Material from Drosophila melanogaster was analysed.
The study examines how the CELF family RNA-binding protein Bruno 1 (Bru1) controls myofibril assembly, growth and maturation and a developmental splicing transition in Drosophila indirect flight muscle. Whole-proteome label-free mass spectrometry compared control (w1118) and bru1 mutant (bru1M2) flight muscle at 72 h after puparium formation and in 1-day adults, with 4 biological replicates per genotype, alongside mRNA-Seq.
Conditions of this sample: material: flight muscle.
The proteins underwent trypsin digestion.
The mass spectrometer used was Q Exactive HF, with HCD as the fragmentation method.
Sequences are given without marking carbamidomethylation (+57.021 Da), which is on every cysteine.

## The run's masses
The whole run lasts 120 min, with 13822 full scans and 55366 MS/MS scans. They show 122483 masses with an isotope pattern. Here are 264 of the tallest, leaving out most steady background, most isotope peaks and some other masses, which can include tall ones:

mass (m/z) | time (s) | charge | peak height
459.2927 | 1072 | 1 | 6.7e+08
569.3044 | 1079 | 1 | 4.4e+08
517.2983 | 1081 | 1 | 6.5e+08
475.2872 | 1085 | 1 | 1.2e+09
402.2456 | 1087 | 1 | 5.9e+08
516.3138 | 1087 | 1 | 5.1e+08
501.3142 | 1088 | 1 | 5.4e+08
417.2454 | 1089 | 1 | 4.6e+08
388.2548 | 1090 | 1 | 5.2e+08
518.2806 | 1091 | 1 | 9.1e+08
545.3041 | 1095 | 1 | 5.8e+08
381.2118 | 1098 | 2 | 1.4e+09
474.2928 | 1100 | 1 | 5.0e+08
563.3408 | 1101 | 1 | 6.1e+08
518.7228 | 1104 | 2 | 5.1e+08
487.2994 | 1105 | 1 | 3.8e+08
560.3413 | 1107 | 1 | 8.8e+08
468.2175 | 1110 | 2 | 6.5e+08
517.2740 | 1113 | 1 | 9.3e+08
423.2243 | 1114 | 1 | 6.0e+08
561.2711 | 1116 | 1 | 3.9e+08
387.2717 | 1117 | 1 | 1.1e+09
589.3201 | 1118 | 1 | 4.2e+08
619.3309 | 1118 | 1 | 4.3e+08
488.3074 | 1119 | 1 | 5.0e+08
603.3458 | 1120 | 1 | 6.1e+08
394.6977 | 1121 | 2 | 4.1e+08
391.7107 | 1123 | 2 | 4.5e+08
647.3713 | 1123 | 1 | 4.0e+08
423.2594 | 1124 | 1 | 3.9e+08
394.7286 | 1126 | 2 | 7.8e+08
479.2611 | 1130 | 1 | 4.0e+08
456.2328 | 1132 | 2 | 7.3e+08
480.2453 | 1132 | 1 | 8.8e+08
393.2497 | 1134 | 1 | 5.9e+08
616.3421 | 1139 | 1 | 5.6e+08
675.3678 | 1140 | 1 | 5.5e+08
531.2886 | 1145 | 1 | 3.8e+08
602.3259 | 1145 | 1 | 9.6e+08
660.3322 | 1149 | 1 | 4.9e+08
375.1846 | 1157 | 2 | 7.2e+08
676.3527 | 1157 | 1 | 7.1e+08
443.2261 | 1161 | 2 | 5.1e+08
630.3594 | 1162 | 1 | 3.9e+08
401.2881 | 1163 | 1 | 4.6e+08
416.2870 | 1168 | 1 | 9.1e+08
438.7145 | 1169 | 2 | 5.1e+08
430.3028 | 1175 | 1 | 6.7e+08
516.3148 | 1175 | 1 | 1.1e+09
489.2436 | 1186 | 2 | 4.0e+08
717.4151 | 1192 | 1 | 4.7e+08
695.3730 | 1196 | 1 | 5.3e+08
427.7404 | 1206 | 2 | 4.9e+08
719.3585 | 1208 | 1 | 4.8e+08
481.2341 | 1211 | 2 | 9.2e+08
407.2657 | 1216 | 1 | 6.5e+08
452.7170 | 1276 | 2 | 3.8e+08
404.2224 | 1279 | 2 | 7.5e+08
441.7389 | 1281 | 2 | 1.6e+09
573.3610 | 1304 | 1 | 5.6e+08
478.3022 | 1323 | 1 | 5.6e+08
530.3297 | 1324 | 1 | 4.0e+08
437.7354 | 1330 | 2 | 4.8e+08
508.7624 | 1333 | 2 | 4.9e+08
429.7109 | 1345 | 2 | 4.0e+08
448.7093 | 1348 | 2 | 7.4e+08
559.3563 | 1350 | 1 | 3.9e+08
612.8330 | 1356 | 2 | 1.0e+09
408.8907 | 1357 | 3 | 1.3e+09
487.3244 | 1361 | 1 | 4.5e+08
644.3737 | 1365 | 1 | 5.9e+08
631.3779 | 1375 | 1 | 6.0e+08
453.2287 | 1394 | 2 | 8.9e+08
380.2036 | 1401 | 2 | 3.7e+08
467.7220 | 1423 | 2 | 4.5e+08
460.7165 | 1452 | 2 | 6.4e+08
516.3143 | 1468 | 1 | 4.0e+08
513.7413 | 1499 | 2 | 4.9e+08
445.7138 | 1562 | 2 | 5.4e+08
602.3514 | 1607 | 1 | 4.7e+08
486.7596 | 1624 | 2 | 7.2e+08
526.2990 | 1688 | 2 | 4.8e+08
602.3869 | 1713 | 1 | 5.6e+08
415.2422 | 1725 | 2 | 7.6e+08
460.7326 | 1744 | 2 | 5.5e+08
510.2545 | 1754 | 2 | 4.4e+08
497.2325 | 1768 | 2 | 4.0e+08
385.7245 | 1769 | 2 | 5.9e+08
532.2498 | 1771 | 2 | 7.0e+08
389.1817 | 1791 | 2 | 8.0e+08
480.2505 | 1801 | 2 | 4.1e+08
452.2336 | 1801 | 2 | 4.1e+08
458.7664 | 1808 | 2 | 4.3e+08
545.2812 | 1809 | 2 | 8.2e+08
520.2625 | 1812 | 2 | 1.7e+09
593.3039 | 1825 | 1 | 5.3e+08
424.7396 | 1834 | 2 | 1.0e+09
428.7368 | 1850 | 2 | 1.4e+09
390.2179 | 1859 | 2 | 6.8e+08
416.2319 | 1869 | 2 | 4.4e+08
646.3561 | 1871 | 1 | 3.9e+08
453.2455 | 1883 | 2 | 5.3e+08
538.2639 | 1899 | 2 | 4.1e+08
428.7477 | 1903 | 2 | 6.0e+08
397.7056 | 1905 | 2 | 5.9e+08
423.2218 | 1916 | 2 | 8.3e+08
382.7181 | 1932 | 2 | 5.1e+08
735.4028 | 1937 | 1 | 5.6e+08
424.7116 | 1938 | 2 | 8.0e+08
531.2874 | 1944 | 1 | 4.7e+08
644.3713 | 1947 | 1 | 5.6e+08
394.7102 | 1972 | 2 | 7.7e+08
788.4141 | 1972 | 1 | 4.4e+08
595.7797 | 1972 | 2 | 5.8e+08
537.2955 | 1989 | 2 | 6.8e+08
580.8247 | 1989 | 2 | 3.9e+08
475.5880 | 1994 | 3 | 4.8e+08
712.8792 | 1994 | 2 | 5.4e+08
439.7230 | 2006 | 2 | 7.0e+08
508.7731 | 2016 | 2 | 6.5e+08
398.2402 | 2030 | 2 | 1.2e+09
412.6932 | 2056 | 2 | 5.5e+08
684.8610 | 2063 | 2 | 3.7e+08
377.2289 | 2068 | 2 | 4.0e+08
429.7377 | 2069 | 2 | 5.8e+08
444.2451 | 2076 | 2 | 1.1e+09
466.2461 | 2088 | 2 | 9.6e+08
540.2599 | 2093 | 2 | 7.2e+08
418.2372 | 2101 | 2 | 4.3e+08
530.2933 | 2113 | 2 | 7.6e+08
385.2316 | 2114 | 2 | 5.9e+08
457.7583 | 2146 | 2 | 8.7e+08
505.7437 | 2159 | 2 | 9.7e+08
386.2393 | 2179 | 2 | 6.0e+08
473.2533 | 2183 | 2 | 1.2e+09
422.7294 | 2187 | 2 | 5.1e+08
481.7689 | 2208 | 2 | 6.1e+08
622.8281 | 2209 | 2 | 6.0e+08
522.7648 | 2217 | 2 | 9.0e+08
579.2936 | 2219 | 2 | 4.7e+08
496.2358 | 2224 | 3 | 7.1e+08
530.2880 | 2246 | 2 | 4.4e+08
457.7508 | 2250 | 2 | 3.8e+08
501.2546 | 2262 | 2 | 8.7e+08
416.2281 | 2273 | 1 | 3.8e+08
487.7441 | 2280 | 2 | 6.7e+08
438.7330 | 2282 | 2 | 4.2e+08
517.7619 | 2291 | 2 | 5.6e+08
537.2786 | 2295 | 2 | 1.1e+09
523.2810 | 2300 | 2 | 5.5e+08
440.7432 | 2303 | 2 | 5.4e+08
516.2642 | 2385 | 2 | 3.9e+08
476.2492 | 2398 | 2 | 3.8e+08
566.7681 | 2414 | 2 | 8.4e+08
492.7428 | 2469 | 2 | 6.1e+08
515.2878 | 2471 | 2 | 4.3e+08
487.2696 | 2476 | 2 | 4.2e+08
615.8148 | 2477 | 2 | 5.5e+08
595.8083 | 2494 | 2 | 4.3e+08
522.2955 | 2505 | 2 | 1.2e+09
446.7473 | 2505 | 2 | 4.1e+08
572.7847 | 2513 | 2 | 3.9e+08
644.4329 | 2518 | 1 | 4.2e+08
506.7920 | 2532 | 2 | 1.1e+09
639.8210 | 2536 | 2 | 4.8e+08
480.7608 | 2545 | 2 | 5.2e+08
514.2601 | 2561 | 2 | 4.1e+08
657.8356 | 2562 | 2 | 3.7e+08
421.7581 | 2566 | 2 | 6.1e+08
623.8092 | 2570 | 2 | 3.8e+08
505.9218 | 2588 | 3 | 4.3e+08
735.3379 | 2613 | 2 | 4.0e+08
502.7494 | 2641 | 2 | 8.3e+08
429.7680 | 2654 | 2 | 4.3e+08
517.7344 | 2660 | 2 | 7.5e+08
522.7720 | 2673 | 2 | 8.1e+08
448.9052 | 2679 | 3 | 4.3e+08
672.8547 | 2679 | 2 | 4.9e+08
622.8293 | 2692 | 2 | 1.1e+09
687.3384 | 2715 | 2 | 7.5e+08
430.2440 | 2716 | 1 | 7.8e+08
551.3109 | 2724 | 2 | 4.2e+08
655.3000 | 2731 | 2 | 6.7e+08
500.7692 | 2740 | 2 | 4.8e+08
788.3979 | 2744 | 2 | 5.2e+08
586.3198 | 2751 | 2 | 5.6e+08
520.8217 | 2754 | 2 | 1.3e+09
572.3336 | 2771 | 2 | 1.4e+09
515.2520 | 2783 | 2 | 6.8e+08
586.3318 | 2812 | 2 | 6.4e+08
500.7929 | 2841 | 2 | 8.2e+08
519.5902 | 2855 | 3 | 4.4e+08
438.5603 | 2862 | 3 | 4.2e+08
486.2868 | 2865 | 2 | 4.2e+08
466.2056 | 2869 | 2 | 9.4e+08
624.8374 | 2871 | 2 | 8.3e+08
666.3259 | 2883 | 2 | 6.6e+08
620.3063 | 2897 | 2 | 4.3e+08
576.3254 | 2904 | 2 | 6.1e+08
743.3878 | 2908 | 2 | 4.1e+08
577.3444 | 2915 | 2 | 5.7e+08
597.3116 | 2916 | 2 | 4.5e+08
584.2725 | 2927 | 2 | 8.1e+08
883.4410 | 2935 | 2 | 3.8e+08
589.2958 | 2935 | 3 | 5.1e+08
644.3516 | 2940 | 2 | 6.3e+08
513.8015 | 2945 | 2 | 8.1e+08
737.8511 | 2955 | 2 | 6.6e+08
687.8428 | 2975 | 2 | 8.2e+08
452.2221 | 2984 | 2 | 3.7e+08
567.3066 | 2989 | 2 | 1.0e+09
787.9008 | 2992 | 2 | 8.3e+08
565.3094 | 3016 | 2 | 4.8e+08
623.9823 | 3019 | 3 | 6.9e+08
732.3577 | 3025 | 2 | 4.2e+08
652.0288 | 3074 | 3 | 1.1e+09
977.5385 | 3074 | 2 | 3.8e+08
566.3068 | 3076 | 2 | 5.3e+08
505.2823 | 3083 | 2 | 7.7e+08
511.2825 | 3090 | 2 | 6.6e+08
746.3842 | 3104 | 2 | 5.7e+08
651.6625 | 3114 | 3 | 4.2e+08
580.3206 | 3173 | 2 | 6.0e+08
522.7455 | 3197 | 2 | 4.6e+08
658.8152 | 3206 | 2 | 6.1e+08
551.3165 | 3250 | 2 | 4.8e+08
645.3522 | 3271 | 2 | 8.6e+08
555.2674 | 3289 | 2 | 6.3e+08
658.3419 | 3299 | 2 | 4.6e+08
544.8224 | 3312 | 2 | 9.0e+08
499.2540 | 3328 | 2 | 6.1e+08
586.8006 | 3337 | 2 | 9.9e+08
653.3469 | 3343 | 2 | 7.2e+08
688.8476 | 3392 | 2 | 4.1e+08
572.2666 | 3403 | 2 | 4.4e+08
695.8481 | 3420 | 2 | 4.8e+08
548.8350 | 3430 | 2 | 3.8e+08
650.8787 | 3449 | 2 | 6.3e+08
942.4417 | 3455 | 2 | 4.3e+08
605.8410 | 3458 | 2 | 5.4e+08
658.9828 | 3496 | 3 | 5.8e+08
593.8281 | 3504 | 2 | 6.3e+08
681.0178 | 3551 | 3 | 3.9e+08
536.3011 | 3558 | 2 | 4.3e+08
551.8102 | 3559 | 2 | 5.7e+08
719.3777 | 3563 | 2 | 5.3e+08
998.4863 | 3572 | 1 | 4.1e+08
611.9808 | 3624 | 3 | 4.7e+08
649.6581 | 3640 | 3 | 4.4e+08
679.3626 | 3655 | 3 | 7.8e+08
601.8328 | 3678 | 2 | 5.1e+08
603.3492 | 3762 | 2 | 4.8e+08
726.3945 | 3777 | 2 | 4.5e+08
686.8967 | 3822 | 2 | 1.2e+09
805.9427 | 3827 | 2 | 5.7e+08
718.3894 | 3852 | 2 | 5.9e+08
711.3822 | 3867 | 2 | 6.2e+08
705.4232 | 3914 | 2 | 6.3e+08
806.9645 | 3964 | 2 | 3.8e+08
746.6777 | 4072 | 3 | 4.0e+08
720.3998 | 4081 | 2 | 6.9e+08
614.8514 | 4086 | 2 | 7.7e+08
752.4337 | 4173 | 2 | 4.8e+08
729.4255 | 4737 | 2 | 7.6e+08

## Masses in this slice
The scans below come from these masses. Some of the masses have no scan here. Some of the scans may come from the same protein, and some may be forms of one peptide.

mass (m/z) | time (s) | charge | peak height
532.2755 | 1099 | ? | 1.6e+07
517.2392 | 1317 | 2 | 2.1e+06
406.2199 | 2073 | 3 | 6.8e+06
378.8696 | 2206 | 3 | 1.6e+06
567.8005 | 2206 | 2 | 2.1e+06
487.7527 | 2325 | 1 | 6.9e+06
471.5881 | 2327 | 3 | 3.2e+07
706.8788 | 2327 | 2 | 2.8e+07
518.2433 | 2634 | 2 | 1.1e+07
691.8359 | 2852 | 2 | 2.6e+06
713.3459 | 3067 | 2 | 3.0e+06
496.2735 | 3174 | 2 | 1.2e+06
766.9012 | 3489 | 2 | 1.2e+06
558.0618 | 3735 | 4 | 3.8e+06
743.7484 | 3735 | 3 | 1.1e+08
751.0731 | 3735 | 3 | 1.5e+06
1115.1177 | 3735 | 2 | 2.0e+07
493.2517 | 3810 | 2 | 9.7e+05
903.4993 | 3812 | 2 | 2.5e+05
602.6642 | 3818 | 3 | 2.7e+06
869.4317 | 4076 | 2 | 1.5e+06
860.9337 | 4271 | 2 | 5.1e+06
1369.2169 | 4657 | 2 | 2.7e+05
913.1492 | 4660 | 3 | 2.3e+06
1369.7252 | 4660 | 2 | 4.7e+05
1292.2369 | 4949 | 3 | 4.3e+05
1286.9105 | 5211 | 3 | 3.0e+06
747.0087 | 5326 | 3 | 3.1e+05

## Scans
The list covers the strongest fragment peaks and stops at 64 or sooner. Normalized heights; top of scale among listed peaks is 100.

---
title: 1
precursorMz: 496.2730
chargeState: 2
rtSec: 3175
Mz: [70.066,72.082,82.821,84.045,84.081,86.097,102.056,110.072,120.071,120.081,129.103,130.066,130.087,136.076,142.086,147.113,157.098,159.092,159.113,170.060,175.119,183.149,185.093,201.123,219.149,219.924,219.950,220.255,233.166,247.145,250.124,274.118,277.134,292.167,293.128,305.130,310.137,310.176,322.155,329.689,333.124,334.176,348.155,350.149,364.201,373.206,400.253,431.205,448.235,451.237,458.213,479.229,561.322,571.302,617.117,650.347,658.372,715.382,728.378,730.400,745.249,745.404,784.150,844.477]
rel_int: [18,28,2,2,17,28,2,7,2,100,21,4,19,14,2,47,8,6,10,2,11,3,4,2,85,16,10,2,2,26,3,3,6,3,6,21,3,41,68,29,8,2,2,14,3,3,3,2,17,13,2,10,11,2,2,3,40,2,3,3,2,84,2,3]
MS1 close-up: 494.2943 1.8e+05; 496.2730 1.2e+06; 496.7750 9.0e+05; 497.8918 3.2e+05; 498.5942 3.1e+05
Peak assignments: y1+ +R 175.119, y3+ +CL 448.235, y4+ +I 561.322, y5+ +P 658.372, y5++ 329.689, y6+ +S 745.404, y6++ 373.206, y7+ +V 844.477, b2+ +FV 247.145, b3+ +S 334.176, y3-NH3+ 431.205, y6-NH3+ 728.378, y6-H2O++ 364.201, a2+ 219.149, int(SP-CO) 157.098, int(SP) 185.093, Imm-P 70.066, Imm-V 72.082, Imm-L/I 86.097, Imm-F 120.081
ID: FVSPICLR (99%)
Protein: Transmembrane protein 186 (Tmem186, Q059A4)

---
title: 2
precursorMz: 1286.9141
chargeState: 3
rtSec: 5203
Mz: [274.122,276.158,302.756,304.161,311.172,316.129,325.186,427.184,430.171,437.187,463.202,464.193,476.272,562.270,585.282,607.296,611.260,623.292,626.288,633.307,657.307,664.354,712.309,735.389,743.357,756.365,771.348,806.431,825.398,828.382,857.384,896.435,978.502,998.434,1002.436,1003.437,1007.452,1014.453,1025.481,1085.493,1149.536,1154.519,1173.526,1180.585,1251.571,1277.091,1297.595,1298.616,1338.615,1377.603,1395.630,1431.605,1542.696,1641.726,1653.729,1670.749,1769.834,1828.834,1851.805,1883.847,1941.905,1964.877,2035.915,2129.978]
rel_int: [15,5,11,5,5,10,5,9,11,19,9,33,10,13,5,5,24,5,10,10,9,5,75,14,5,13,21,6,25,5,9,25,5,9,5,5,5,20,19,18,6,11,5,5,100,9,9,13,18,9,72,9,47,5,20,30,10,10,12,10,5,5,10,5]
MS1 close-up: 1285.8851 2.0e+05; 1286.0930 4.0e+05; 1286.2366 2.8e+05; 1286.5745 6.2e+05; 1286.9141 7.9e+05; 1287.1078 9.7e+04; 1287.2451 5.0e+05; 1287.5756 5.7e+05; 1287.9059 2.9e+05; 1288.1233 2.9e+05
Peak assignments: y2+ +ER 304.161, y3+ +C 464.193, y4+ +F 611.260, y5+ +T 712.309, y6+ +I 825.398, y7+ +A 896.435, y8+ +E 1025.481, y9+ +E 1154.519, y10+ +P 1251.571, y10++ 626.288, y11+ +S 1338.615, y12+ +G 1395.630, y13+ +F 1542.696, y14+ +Q 1670.749, y15+ +V 1769.834, y16+ +N 1883.847, b2+ +WE 316.129, b3+ +N 430.171, b6+ +PLM 771.348, b7+ +G 828.382, b8+ +W 1014.453, b9+ +A 1085.493, b13+ 1431.605, b15+ +PL 1641.726, y8-H2O+ 1007.452, y12-H2O+ 1377.603, y14-NH3+ 1653.729, b5-NH3+ 623.292, a6+ 743.357, int(NPL) 325.186, int(PEEA) 427.184, int(PLSNMN) 657.307
ID: WENPLMGWASSGDPLSNMNVQFGSPEEAITFCER via the M+2 peak (95%)
Protein: NADH dehydrogenase [ubiquinone] iron-sulfur protein 4, mitochondrial (ND-18, Q9VWI0)

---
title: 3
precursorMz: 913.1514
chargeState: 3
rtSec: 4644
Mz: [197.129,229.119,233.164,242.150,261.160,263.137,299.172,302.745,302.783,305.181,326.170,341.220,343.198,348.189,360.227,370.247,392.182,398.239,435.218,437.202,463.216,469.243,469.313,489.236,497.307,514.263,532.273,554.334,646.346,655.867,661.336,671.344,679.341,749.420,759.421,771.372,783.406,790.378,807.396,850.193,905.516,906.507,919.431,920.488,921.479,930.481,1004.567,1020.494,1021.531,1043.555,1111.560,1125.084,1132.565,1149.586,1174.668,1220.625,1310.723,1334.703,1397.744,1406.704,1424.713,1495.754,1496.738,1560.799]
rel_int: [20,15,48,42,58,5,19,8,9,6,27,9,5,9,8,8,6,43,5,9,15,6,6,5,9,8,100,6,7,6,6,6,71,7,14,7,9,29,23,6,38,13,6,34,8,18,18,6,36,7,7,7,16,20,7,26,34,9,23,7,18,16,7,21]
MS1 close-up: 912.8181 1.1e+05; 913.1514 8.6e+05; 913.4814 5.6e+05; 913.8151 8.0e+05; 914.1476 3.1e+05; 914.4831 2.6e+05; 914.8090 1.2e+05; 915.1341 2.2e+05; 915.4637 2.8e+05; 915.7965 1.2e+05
Peak assignments: y3+ +TGK 305.181, y6+ +NNI 646.346, y7+ +H 783.406, y8+ +F 930.481, y9+ +I 1043.555, y12+ +PGL 1310.723, y12++ 655.867, y13+ +S 1397.744, y14+ +Y 1560.799, y20++ 1125.084, b2+ +LF 261.160, b3+ +V 360.227, a2+ 233.164, int(VEP) 326.170, int(LDY) 392.182, int(PLDY) 489.236
ID: LFVEPLDYSIYSPGLIFHNNITGK (90%)
Protein: RE30975p (CG16787, Q8SYW2)

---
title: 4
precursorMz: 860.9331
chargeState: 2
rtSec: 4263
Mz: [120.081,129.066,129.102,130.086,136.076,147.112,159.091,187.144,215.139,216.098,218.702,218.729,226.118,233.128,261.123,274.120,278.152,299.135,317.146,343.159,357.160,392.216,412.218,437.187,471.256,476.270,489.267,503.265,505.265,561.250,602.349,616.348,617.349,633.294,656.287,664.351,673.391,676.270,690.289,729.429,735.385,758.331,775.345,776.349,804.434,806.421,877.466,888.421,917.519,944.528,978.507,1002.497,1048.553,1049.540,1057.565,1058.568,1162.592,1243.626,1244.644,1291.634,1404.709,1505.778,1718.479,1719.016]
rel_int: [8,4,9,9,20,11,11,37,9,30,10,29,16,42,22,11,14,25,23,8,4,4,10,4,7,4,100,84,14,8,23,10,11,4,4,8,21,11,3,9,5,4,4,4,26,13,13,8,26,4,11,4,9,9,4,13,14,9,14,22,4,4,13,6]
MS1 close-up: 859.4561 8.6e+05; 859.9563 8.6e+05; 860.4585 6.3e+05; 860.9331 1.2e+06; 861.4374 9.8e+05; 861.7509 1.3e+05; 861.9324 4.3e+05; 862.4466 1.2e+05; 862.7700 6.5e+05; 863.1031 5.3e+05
Peak assignments: y1+ +K 147.112, y4+ +SAS 392.216, y5+ +P 489.267, y6+ +L 602.349, y7+ +A 673.391, y8+ +M 804.434, y9+ +L 917.519, y10+ +M 1048.553, y11+ +N 1162.592, y12+ +E 1291.634, y13+ +I 1404.709, y14+ +T 1505.778, b2+ +TN 216.098, b3+ +T 317.146, y1-H2O+ 129.102, y1-NH3+ 130.086, y5-H2O+ 471.256, b3-H2O+ 299.135, b4-H2O+ 412.218, b6-NH3+ 656.287, int(PSAS) 343.159
ID: TNTIENMLMALPSASK (99%)
Protein: IP18102p (CG17041, A2RVI0)
Likely co-fragmented peptide: TLPYWNDVIIPQMK, 2+, precursor 859.45. Ions: b2+ 215.139, y2+ 278.152, y4+ 503.265, y5+ 616.348, y6+ 729.429, y9+ 1057.565

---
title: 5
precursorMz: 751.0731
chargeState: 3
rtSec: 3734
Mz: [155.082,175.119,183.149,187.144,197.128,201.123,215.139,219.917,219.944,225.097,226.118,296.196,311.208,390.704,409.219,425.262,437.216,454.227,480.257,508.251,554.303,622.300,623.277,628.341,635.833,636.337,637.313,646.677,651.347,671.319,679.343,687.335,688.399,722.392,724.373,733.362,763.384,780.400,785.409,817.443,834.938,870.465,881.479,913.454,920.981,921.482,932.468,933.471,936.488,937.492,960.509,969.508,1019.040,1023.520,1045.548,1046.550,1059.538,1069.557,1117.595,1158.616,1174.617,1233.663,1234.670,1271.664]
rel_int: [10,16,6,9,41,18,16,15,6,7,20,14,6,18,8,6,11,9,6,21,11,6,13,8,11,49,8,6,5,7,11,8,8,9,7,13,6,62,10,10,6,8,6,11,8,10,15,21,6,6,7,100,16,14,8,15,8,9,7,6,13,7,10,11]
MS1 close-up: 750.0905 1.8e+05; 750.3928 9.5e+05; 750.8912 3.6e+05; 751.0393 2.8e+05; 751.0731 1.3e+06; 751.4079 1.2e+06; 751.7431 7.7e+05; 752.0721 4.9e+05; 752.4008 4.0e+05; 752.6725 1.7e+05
Peak assignments: none
ID: no confident match

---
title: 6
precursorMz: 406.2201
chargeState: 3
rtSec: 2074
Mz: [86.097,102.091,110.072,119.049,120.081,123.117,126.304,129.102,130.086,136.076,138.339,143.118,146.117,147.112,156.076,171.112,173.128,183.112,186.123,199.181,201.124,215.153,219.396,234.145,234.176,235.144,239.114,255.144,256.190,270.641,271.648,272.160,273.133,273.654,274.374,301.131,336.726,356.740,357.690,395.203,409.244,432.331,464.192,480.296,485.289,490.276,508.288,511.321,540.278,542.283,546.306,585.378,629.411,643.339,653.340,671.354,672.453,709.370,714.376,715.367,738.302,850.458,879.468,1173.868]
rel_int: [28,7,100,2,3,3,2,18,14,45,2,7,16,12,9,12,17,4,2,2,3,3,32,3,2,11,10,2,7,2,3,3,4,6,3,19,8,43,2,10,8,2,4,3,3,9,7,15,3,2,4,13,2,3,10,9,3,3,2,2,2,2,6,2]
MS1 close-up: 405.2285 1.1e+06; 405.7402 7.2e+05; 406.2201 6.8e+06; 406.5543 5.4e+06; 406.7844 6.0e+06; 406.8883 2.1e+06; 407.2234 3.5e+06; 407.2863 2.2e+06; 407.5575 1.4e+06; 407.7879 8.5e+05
Peak assignments: y1+ +K 147.112, y3+ +YV 409.244, y4+ +H 546.306, y4++ 273.654, y5+ +Y 709.370, y7+ +GL 879.468, b2+ +HT 239.114, b4+ +VG 395.203, b5+ +L 508.288, b6+ +Y 671.354, y1-H2O+ 129.102, y1-NH3+ 130.086, b5-H2O+ 490.276, b6-H2O+ 653.340, a5+ 480.296, int(GL-CO) 143.118, int(GL) 171.112, int(TV-CO) 173.128, int(TV-H2O) 183.112, int(TV) 201.124, int(YH-CO) 273.133, int(YH) 301.131, int(YHY) 464.192, Imm-L/I 86.097, Imm-H 110.072, Imm-Y 136.076
ID: HTVGLYHYVK (99%)
Protein: RE30975p (CG16787, Q8SYW2)

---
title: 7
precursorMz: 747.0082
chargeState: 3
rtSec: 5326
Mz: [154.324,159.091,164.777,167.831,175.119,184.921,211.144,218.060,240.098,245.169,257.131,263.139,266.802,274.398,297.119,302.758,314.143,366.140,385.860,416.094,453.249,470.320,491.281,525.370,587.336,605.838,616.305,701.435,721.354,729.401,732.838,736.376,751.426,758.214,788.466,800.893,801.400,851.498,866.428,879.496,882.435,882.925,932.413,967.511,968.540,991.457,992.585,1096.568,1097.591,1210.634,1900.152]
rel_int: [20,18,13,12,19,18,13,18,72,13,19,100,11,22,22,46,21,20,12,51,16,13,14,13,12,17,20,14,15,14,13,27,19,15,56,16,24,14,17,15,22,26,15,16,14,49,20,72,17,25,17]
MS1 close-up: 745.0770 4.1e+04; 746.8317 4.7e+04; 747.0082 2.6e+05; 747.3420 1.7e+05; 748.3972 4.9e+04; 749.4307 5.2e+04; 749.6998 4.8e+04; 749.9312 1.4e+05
Peak assignments: none
ID: no peptide assigned

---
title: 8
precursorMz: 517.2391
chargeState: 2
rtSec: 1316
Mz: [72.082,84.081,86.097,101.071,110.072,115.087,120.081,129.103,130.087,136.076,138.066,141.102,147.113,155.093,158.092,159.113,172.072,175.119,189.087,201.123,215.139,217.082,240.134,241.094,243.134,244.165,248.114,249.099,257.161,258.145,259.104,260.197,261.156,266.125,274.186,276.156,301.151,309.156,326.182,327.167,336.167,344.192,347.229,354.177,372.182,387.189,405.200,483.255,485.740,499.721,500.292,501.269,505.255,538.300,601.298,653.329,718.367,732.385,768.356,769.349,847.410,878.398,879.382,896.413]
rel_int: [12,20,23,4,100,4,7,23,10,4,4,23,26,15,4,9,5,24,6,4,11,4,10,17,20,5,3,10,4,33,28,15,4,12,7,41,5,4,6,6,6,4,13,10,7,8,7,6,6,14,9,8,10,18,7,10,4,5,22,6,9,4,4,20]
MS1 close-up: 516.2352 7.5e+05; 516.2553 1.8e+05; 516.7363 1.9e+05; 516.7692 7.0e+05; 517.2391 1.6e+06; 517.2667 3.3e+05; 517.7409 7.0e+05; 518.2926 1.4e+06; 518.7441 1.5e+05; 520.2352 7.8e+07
Peak assignments: y1+ +R 175.119, y2+ +V 274.186, y4+ +YT 538.300, y5+ +D 653.329, y5++ 327.167, y6+ +D 768.356, y7+ +Q 896.413, b2+ +HQ 266.125, y1-NH3+ 158.092, y2-NH3+ 257.161, y7-H2O+ 878.398, y7-NH3+ 879.382, b2-H2O+ 248.114, b2-NH3+ 249.099, Imm-V 72.082, Imm-Q 101.071, Imm-H 110.072, Imm-Y 136.076
ID: HQDDYTVR (99%)
Protein: RE30975p (CG16787, Q8SYW2)

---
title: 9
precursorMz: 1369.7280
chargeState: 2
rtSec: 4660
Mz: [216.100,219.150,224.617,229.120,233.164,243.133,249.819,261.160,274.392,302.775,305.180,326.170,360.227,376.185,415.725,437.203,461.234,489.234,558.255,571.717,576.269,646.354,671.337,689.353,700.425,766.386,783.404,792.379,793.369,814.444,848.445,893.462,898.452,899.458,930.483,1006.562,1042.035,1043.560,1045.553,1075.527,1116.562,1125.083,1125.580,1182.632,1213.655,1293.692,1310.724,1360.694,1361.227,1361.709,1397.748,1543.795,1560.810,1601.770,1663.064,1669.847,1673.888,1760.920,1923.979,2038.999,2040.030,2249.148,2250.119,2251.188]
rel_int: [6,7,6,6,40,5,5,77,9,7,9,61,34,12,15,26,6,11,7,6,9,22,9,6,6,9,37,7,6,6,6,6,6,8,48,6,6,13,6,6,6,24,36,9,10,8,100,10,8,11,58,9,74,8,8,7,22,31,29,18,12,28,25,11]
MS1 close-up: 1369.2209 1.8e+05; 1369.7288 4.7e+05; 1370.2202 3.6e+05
Peak assignments: y3+ +TGK 305.180, y6+ +NNI 646.354, y7+ +H 783.404, y8+ +F 930.483, y9+ +I 1043.560, y11+ +GL 1213.655, y12+ +P 1310.724, y13+ +S 1397.748, y14+ +Y 1560.810, y15+ +I 1673.888, y16+ +S 1760.920, y17+ +Y 1923.979, y18+ +D 2038.999, y20+ +PL 2249.148, y20++ 1125.083, b2+ +LF 261.160, b3+ +V 360.227, b7+ 814.444, y7-NH3+ 766.386, y12-NH3+ 1293.692, y14-NH3+ 1543.795, y20-NH3++ 1116.562, a2+ 233.164, precursor-NH3++ 1360.694, int(VEP) 326.170, int(FVE) 376.185, int(PLDY) 489.234, y20++ isotope 1125.580
ID: LFVEPLDYSIYSPGLIFHNNITGK via the M+1 peak (99%)
Protein: RE30975p (CG16787, Q8SYW2)

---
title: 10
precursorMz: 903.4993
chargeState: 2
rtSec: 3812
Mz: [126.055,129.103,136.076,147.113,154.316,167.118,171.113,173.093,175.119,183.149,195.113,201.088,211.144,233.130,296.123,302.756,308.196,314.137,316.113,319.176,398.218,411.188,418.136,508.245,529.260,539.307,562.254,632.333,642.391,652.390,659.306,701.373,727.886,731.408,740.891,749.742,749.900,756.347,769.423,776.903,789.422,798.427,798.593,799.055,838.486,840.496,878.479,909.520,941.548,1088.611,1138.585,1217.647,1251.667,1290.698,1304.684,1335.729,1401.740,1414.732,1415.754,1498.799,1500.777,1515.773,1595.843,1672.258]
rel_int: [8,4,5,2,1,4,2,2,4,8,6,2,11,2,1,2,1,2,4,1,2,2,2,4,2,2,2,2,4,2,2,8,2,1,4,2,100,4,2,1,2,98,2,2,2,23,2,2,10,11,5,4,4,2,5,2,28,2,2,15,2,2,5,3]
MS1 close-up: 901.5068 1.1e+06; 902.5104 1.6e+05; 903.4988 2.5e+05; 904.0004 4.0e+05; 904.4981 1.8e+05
Peak assignments: y1+ +R 175.119, y3+ +GS 319.176, y6+ +PLL 642.391, y8+ +PT 840.496, y9+ +T 941.548, y10+ +F 1088.611, y11+ +E 1217.647, y12+ +S 1304.684, y13+ +P 1401.740, y13++ 701.373, y14+ +P 1498.799, y14++ 749.900, y15+ +P 1595.843, y15++ 798.427, b2+ +PL 211.144, b3+ +P 308.196, y14-H2O++ 740.891, y15-H2O++ 789.422, a2+ 183.149, int(PP-CO) 167.118, int(LG) 171.113, int(PP) 195.113, int(PSE-H2O) 296.123, int(PSE) 314.137, int(PPSE) 411.188, int(PPPSE) 508.245, int(PSEFT) 562.254, int(PPSEFT) 659.306
ID: PLPPPSEFTPTPLLGSR (99%)
Protein: IP18102p (CG17041, A2RVI0)

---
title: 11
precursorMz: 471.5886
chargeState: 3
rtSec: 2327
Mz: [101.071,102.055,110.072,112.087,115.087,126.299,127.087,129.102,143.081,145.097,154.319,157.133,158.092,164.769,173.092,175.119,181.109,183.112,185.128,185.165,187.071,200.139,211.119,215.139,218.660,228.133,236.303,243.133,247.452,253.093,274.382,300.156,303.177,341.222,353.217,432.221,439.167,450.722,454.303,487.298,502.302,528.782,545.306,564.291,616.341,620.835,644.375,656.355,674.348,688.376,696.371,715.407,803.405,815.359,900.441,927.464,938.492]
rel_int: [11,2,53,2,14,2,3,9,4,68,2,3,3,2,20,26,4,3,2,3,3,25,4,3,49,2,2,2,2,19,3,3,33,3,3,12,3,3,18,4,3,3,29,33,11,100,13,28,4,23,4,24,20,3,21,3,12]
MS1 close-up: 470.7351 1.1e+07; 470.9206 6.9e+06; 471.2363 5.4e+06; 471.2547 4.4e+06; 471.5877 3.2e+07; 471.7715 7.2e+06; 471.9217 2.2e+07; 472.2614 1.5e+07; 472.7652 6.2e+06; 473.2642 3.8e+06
Peak assignments: y1+ +R 175.119, y2+ +Q 303.177, y3+ +E 432.221, y4+ +L 545.306, y5+ +E 674.348, y7+ +PE 900.441, y7++ 450.722, y8++ +R 528.782, y9++ +A 564.291, y10++ +L 620.835, y11++ +A 656.355, b2+ +TA 173.092, y1-NH3+ 158.092, a2+ 145.097, int(AL-CO) 157.133, int(AL) 185.128, int(EL-CO) 215.139, int(EL) 243.133, Imm-Q 101.071, Imm-E 102.055, Imm-R-NH3 112.087
ID: TALARPEELEQR (99%)
Protein: NADH dehydrogenase [ubiquinone] iron-sulfur protein 4, mitochondrial (ND-18, Q9VWI0)

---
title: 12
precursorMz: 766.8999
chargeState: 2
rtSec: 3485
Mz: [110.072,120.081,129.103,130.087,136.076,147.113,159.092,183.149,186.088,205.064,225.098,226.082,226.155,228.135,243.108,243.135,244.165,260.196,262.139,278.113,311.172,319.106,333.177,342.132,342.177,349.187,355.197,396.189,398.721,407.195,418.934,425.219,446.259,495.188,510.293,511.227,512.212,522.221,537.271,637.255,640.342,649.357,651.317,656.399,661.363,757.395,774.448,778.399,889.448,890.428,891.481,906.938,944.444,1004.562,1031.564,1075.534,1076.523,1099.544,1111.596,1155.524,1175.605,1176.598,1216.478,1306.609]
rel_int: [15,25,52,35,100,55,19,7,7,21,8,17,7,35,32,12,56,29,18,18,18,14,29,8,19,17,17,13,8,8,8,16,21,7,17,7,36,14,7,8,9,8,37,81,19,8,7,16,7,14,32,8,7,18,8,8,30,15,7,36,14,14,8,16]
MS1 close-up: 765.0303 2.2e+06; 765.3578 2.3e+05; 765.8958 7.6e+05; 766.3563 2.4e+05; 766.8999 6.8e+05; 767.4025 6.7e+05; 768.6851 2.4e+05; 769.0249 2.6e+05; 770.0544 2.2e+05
Peak assignments: y1+ +K 147.113, y2+ +P 244.165, y5+ +LYE 649.357, y6+ +E 778.399, y7+ +L 891.481, y8+ +I 1004.562, b2+ +QN 243.108, y1-H2O+ 129.103, y1-NH3+ 130.087, y2-H2O+ 226.155, y3-H2O+ 355.197, b2-H2O+ 225.098, b2-NH3+ 226.082, b5-H2O+ 511.227, b5-NH3+ 512.212, Imm-Y 136.076
ID: QNTNAILELYEPK (99%)
Protein: Adenylate kinase 1 (Ak1, Q8IQG9)

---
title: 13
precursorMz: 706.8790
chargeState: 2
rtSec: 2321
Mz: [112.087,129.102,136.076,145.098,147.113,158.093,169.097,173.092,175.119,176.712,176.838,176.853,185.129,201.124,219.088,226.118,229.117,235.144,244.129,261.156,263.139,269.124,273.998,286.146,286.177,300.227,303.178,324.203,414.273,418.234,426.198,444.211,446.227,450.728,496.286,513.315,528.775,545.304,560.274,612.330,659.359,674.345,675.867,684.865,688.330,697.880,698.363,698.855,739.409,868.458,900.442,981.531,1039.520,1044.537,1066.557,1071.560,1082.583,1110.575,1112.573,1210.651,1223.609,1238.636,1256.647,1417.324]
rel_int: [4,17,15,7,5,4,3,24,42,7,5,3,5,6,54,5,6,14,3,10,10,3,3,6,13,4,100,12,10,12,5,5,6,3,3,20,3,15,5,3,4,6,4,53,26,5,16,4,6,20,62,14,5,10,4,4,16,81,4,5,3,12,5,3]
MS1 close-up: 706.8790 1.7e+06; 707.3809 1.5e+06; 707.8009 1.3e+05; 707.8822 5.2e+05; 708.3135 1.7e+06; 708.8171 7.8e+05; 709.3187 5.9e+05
Same neutral mass as scan 11, at another charge and at about the same time. Recurring here: scan 11's b2+, y1+, y2+, y4+, y5+, y7+, y7++ and y8++.
Peak assignments: y1+ +R 175.119, y2+ +Q 303.178, y4+ +LE 545.304, y5+ +E 674.345, y7+ +PE 900.442, y7++ 450.728, y8++ +R 528.775, b2+ +TA 173.092, b3+ +L 286.177, b5+ +AR 513.315, b7+ +PE 739.409, b8+ +E 868.458, b9+ +L 981.531, b10+ +E 1110.575, b11+ +Q 1238.636, y1-NH3+ 158.093, y2-NH3+ 286.146, y8-NH3+ 1039.520, y10-NH3++ 612.330, b5-NH3+ 496.286, a2+ 145.098, a10+ 1082.583, precursor-H2O++ 697.880, precursor-NH3++ 698.363, int(AL) 185.129, Imm-R-NH3 112.087
ID: TALARPEELEQR (99%)
Protein: NADH dehydrogenase [ubiquinone] iron-sulfur protein 4, mitochondrial (ND-18, Q9VWI0)

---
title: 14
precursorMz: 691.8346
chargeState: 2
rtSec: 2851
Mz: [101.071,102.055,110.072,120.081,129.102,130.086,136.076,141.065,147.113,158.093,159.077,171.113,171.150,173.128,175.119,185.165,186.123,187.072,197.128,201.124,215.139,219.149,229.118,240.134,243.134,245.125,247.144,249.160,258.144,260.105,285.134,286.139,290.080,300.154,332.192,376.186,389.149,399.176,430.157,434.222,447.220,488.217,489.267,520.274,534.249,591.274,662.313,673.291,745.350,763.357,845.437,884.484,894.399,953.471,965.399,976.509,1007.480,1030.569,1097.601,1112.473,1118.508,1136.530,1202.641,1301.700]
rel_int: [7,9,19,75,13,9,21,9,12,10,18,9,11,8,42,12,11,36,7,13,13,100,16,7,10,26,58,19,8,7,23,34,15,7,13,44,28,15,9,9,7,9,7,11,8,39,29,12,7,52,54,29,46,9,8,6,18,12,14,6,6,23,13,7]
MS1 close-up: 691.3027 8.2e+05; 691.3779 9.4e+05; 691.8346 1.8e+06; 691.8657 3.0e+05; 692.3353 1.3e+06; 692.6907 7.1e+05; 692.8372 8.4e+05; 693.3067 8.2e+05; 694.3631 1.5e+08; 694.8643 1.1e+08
Peak assignments: none
ID: unknown

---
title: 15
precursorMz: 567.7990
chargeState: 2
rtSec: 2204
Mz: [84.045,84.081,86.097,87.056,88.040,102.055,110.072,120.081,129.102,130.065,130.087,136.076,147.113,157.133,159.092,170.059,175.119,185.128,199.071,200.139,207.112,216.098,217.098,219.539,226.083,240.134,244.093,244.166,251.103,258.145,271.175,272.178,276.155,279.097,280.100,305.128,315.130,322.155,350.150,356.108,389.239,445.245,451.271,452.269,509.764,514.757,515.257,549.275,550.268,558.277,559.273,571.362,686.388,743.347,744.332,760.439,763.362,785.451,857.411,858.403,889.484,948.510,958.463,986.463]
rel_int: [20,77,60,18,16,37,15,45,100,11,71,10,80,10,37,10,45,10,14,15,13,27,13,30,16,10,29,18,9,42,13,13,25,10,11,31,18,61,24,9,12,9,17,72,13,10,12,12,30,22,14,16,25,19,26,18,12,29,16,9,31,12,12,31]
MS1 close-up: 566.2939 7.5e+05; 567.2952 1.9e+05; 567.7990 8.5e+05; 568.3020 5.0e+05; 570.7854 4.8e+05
Peak assignments: y1+ +K 147.113, y2+ +P 244.166, y6+ 571.362, y7+ +D 686.388, y8+ +V 785.451, y9+ +Y 948.510, b2+ +WY 350.150, y1-H2O+ 129.102, y1-NH3+ 130.087, a2+ 322.155, int(DGA) 244.093, int(AAK) 271.175, int(DGAA) 315.130, Imm-K-NH3 84.081, Imm-D 88.040, Imm-Y 136.076, Imm-W 159.092
ID: WYVDGAAKPK (99%)
Protein: NADH dehydrogenase [ubiquinone] iron-sulfur protein 4, mitochondrial (ND-18, Q9VWI0)

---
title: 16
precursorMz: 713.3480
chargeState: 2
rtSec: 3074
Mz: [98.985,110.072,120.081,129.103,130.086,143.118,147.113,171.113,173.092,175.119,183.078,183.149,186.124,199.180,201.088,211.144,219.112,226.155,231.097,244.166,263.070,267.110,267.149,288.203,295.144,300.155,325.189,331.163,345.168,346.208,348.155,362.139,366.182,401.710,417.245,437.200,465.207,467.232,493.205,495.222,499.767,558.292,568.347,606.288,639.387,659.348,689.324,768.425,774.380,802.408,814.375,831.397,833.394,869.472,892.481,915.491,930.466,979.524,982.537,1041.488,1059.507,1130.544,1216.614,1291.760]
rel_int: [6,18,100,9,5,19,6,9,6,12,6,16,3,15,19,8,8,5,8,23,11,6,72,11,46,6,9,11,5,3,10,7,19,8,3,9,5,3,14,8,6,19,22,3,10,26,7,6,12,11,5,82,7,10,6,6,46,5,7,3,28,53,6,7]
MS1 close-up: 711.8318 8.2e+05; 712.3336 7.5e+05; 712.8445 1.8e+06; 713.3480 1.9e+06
Peak assignments: y1+ +R 175.119, y2+ +L 288.203, y3+ +E 417.245, y5+ +NQ 659.348, y6+ +D 774.380, y7+ +G 831.397, y8+ +V 930.466, y9+ +E 1059.507, y10+ +A 1130.544, b2+ +FF 295.144, b3+ +A 366.182, b4+ +E 495.222, y7-NH3+ 814.375, y9-H2O+ 1041.488, a2+ 267.149, a4+ 467.232, int(AE-CO) 173.092, int(AE-H2O) 183.078, int(AE) 201.088, int(FA) 219.112, int(AEV) 300.155, int(FAE) 348.155, Imm-F 120.081
ID: FFAEVGDNQELR via the M+1 peak (99%)
Protein: IP18102p (CG17041, A2RVI0)

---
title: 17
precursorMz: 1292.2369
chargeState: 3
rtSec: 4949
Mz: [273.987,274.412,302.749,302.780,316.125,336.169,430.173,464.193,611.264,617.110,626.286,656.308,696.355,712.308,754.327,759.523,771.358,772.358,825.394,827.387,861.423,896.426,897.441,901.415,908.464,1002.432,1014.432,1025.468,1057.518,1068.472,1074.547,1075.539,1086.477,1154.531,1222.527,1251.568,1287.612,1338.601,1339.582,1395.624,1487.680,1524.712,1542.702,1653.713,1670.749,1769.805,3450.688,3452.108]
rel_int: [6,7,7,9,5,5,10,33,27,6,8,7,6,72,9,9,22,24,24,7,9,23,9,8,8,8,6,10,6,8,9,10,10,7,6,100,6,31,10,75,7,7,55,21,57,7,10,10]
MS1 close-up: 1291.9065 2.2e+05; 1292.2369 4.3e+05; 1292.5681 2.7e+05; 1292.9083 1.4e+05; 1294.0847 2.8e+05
Peak assignments: y3+ +CER 464.193, y4+ +F 611.264, y5+ +T 712.308, y6+ +I 825.394, y7+ +A 896.426, y8+ +E 1025.468, y9+ +E 1154.531, y10+ +P 1251.568, y10++ 626.286, y11+ +S 1338.601, y12+ +G 1395.624, y13+ +F 1542.702, y14+ +Q 1670.749, y15+ +V 1769.805, b2+ +WE 316.125, b3+ +N 430.173, b6+ +PLM 771.358, b8+ +GW 1014.432, y14-NH3+ 1653.713, b6-NH3+ 754.327, b9-NH3+ 1068.472, b6+ isotope 772.358
ID: WENPLMGWASSGDPLSNM[+15.9949]NVQFGSPEEAITFCER via the M+2 peak (45%); WENPLMGWASSGDPLSN[+0.9840]M[+15.9949]NVQFGSPEEAITFCER via the M+1 peak (35%); WENPLMGWASSGDPLSNM[+15.9949]N[+0.9840]VQFGSPEEAITFCER via the M+1 peak (15%)
Protein: NADH dehydrogenase [ubiquinone] iron-sulfur protein 4, mitochondrial (ND-18, Q9VWI0)

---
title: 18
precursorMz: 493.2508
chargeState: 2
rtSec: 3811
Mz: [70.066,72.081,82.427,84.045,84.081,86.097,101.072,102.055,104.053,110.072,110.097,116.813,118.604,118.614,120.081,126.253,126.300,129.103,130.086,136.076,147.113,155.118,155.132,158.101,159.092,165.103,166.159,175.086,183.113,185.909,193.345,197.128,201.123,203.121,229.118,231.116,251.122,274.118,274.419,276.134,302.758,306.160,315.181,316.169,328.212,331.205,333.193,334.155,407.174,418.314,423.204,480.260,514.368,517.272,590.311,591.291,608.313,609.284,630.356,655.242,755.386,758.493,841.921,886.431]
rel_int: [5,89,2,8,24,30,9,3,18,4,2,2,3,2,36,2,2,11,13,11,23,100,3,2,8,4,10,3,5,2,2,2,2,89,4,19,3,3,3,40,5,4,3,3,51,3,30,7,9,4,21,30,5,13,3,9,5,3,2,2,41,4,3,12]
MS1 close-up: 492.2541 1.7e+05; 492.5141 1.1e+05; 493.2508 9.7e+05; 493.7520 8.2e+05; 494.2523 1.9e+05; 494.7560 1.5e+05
Peak assignments: y1+ +K 147.113, y2+ +W 333.193, y3+ +F 480.260, y4+ +Q 608.313, y5+ +F 755.386, y6+ +M 886.431, b2+ +VM 231.116, y1-H2O+ 129.103, y1-NH3+ 130.086, y2-H2O+ 315.181, y4-H2O+ 590.311, y4-NH3+ 591.291, a2+ 203.121, int(FQ) 276.134, int(FW-CO) 306.160, int(FW) 334.155, int(MFQ) 407.174, int(FQF) 423.204, int(FQFW) 609.284, Imm-V 72.081, Imm-Q-NH3 84.045, Imm-K-NH3 84.081, Imm-Q 101.072, Imm-M 104.053, Imm-F 120.081, Imm-W 159.092
ID: VMFQFWK (99%)
Protein: RE30975p (CG16787, Q8SYW2)

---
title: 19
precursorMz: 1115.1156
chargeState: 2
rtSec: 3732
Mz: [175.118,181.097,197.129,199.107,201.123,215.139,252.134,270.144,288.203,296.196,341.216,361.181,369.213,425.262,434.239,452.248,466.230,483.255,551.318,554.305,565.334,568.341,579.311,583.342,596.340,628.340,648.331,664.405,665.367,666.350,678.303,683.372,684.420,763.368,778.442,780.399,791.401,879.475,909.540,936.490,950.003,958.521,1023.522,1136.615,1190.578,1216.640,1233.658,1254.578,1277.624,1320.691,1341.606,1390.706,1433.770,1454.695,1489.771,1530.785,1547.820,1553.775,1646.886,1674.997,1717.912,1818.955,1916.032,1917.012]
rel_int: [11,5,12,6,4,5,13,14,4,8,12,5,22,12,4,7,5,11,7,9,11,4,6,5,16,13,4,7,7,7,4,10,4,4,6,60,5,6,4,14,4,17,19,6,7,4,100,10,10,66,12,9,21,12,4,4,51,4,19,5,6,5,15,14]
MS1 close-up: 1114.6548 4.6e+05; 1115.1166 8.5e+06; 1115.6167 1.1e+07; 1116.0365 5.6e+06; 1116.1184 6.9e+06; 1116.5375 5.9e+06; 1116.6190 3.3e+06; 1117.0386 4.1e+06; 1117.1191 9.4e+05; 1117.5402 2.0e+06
Peak assignments: y1+ +R 175.118, y2+ +I 288.203, y3+ +H 425.262, y4+ +E 554.305, y6+ +PE 780.399, y7+ +V 879.475, y8+ +G 936.490, y9+ +S 1023.522, y10+ +I 1136.615, y11+ +P 1233.658, y12+ +S 1320.691, y13+ +L 1433.770, y14+ +N 1547.820, y15+ +V 1646.886, y16+ +A 1717.912, y17+ +T 1818.955, y18+ +P 1916.032, y18++ 958.521, b2+ +IT 215.139, b6+ 583.342, b9+ +VNL 909.540, y6-NH3+ 763.368, y11-NH3+ 1216.640, y14-NH3+ 1530.785, y18-NH3++ 950.003, b2-H2O+ 197.129, b3-H2O+ 296.196, b6-H2O+ 565.334, b7-H2O+ 664.405, b8-H2O+ 778.442, int(PT-H2O) 181.097, int(PT) 199.107, int(TV) 201.123, int(PTA-H2O) 252.134, int(PTA) 270.144, int(VPTA) 369.213, int(PTAVN) 483.255, int(PISGVP) 551.318, int(PTAVNL) 596.340
ID: ITVPTAVNLSPISGVPEEHIR (99%)
Protein: NADH dehydrogenase [ubiquinone] iron-sulfur protein 4, mitochondrial (ND-18, Q9VWI0)

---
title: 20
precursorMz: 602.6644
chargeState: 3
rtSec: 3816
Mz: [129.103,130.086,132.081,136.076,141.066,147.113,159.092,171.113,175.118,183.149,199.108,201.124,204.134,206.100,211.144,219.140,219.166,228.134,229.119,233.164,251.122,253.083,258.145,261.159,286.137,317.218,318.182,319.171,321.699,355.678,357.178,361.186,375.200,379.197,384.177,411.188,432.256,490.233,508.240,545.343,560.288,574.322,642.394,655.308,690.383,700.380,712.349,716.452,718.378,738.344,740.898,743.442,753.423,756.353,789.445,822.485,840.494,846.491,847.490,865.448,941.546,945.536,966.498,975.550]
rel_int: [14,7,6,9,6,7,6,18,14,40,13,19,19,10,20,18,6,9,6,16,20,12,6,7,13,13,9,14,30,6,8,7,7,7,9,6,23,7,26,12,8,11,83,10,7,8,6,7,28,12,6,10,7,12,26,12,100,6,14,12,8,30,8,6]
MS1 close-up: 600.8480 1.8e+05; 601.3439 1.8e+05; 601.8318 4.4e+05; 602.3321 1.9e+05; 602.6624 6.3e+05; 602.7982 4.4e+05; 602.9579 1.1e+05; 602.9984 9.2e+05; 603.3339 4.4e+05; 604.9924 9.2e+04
The same neutral mass as scan 10, at another charge and at about the same time. The peaks in common include scan 10's b2+, y1+, y3+, y6+, y8+ and y9+.
Peak assignments: y1+ +R 175.118, y3+ +GS 319.171, y4+ +L 432.256, y5+ +L 545.343, y6+ +P 642.394, y6++ 321.699, y7+ +T 743.442, y8+ +P 840.494, y9+ +T 941.546, b2+ +PL 211.144, b7+ 718.378, b8+ +F 865.448, b9+ +T 966.498, y8-H2O+ 822.485, y14-H2O++ 740.898, a2+ 183.149, a7+ 690.383, int(LG) 171.113, int(TP) 199.108, int(LGS) 258.145, int(PPPS) 379.197, int(PPSE) 411.188, int(PPPSE) 508.240, int(PPPSEF) 655.308
ID: PLPPPSEFTPTPLLGSR (99%)
Protein: IP18102p (CG17041, A2RVI0)

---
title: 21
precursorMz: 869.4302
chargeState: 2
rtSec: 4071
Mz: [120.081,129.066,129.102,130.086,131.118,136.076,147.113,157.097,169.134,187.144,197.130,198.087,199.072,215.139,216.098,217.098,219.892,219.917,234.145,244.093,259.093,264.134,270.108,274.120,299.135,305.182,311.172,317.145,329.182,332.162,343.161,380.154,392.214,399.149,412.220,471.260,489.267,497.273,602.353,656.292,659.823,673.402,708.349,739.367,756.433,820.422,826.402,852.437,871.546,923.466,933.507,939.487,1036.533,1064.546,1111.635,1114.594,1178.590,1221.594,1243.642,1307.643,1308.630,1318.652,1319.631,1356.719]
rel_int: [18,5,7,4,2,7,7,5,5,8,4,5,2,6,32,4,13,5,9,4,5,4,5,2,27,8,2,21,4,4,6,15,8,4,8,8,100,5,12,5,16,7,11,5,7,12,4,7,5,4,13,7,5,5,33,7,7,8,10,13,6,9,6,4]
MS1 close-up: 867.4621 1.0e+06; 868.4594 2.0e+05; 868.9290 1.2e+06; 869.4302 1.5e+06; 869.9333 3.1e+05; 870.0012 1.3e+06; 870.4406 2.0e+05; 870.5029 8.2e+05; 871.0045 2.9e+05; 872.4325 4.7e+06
Peak assignments: y1+ +K 147.113, y2+ +S 234.145, y3+ +A 305.182, y4+ +S 392.214, y5+ +P 489.267, y6+ +L 602.353, y8+ +M[+15.9949]A 820.422, y9+ +L 933.507, y10+ +M 1064.546, y11+ +N 1178.590, y12+ +E 1307.643, b2+ +TN 216.098, b3+ +T 317.145, y1-H2O+ 129.102, y1-NH3+ 130.086, y5-H2O+ 471.260, y11-CH4SO+ 1114.594, y12-CH4SO+ 1243.642, y13-CH4SO+ 1356.719, b2-H2O+ 198.087, b2-NH3+ 199.072, b3-H2O+ 299.135, b4-H2O+ 412.220, b6-NH3+ 656.292, int(TI-CO) 187.144, int(TI-H2O) 197.130, int(TI) 215.139, int(EN) 244.093, int(NTI-H2O) 311.172, int(NTI) 329.182, int(LM[+15.9949]A) 332.162, int(PSAS) 343.161
ID: TNTIENMLM[+15.9949]ALPSASK via the M+1 peak (99%)
Protein: IP18102p (CG17041, A2RVI0)

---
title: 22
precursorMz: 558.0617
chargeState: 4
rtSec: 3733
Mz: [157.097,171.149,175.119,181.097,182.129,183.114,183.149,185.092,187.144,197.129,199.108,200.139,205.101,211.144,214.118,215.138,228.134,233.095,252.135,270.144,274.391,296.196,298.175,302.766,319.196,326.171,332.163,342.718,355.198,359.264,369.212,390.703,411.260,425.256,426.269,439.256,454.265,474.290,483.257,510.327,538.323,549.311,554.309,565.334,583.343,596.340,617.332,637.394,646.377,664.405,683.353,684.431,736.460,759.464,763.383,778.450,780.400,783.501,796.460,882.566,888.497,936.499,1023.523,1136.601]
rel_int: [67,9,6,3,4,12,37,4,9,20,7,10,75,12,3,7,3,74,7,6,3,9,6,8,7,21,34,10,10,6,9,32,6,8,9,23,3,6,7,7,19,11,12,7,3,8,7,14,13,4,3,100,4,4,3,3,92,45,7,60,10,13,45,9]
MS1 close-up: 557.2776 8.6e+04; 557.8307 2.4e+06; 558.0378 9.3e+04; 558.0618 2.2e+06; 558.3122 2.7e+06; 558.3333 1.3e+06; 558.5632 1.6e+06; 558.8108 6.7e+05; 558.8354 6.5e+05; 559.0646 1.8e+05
Same neutral mass as scan 19, in a different charge state and at about the same time. Shared peaks include that scan's b6+, y1+, y3+, y4+, y6+, y8+, y9+ and y10+.
Peak assignments: y1+ +R 175.119, y3+ +HI 425.256, y4+ +E 554.309, y5+ +E 683.353, y6+ +P 780.400, y6++ 390.703, y8+ +GV 936.499, y9+ +S 1023.523, y10+ +I 1136.601, y11++ +P 617.332, b2+ +IT 215.138, b4+ +VP 411.260, b6+ +TA 583.343, b8+ +VN 796.460, y6-NH3+ 763.383, b2-H2O+ 197.129, b3-H2O+ 296.196, b6-H2O+ 565.334, b7-H2O+ 664.405, b8-H2O+ 778.450, a2+ 187.144, int(PTA-H2O) 252.135, int(PTA) 270.144, int(TVP) 298.175, int(VPE) 326.171, int(PISG) 355.198, int(VPTA) 369.212, int(PISGV) 454.265, int(PTAVN) 483.257, int(PTAVNL) 596.340
ID: ITVPTAVNLSPISGVPEEHIR (99%)
Protein: NADH dehydrogenase [ubiquinone] iron-sulfur protein 4, mitochondrial (ND-18, Q9VWI0)

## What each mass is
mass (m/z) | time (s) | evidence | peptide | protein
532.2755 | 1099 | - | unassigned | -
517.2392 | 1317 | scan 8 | HQDDYTVR | RE30975p (Q8SYW2)
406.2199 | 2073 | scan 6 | HTVGLYHYVK | RE30975p (Q8SYW2)
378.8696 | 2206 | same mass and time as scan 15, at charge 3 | WYVDGAAKPK | ND-18
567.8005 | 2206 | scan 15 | WYVDGAAKPK | ND-18
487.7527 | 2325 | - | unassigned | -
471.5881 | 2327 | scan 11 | TALARPEELEQR | ND-18
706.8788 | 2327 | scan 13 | TALARPEELEQR | ND-18
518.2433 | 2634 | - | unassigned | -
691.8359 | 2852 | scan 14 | unassigned | -
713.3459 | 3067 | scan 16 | FFAEVGDNQELR via the M+1 peak | IP18102p (A2RVI0)
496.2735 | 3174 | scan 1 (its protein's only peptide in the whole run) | FVSPICLR | Tmem186 (rests on one peptide)
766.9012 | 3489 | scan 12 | QNTNAILELYEPK | Ak1
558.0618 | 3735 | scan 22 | ITVPTAVNLSPISGVPEEHIR | ND-18
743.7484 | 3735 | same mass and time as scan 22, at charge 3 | ITVPTAVNLSPISGVPEEHIR | ND-18
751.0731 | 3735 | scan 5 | unassigned | -
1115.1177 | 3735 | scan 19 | ITVPTAVNLSPISGVPEEHIR | ND-18
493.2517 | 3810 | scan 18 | VMFQFWK | RE30975p (Q8SYW2)
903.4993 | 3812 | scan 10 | PLPPPSEFTPTPLLGSR | IP18102p (A2RVI0)
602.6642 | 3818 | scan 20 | PLPPPSEFTPTPLLGSR | IP18102p (A2RVI0)
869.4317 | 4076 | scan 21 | TNTIENMLM[+15.9949]ALPSASK via the M+1 peak | IP18102p (A2RVI0)
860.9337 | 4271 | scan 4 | TNTIENMLMALPSASK | IP18102p (A2RVI0)
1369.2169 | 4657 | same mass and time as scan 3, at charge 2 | LFVEPLDYSIYSPGLIFHNNITGK | RE30975p (Q8SYW2)
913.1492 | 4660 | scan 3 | LFVEPLDYSIYSPGLIFHNNITGK | RE30975p (Q8SYW2)
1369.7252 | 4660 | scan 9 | LFVEPLDYSIYSPGLIFHNNITGK via the M+1 peak | RE30975p (Q8SYW2)
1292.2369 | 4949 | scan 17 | WENPLMGWASSGDPLSNM[+15.9949]NVQFGSPEEAITFCER via the M+2 peak (uncertain) | ND-18
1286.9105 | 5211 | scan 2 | WENPLMGWASSGDPLSNMNVQFGSPEEAITFCER via the M+2 peak | ND-18
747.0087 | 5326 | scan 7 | unassigned | -

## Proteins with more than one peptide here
- Scans 2, 11, 13, 15, 17, 19 and 22: 4 peptides of NADH dehydrogenase [ubiquinone] iron-sulfur protein 4, mitochondrial (ND-18, Q9VWI0). These scans cover residues 42-53, 60-80, 114-147 and 152-161 of its 183 residues.
- Scans 3, 6, 8, 9 and 18: 4 peptides of RE30975p (CG16787, Q8SYW2). These scans cover residues 96-129, 155-162 and 175-181 of its 253 residues.
- Scans 4, 10, 16, 20 and 21: 3 peptides of IP18102p (CG17041, A2RVI0). These scans cover residues 145-161 and 222-249 of its 251 residues.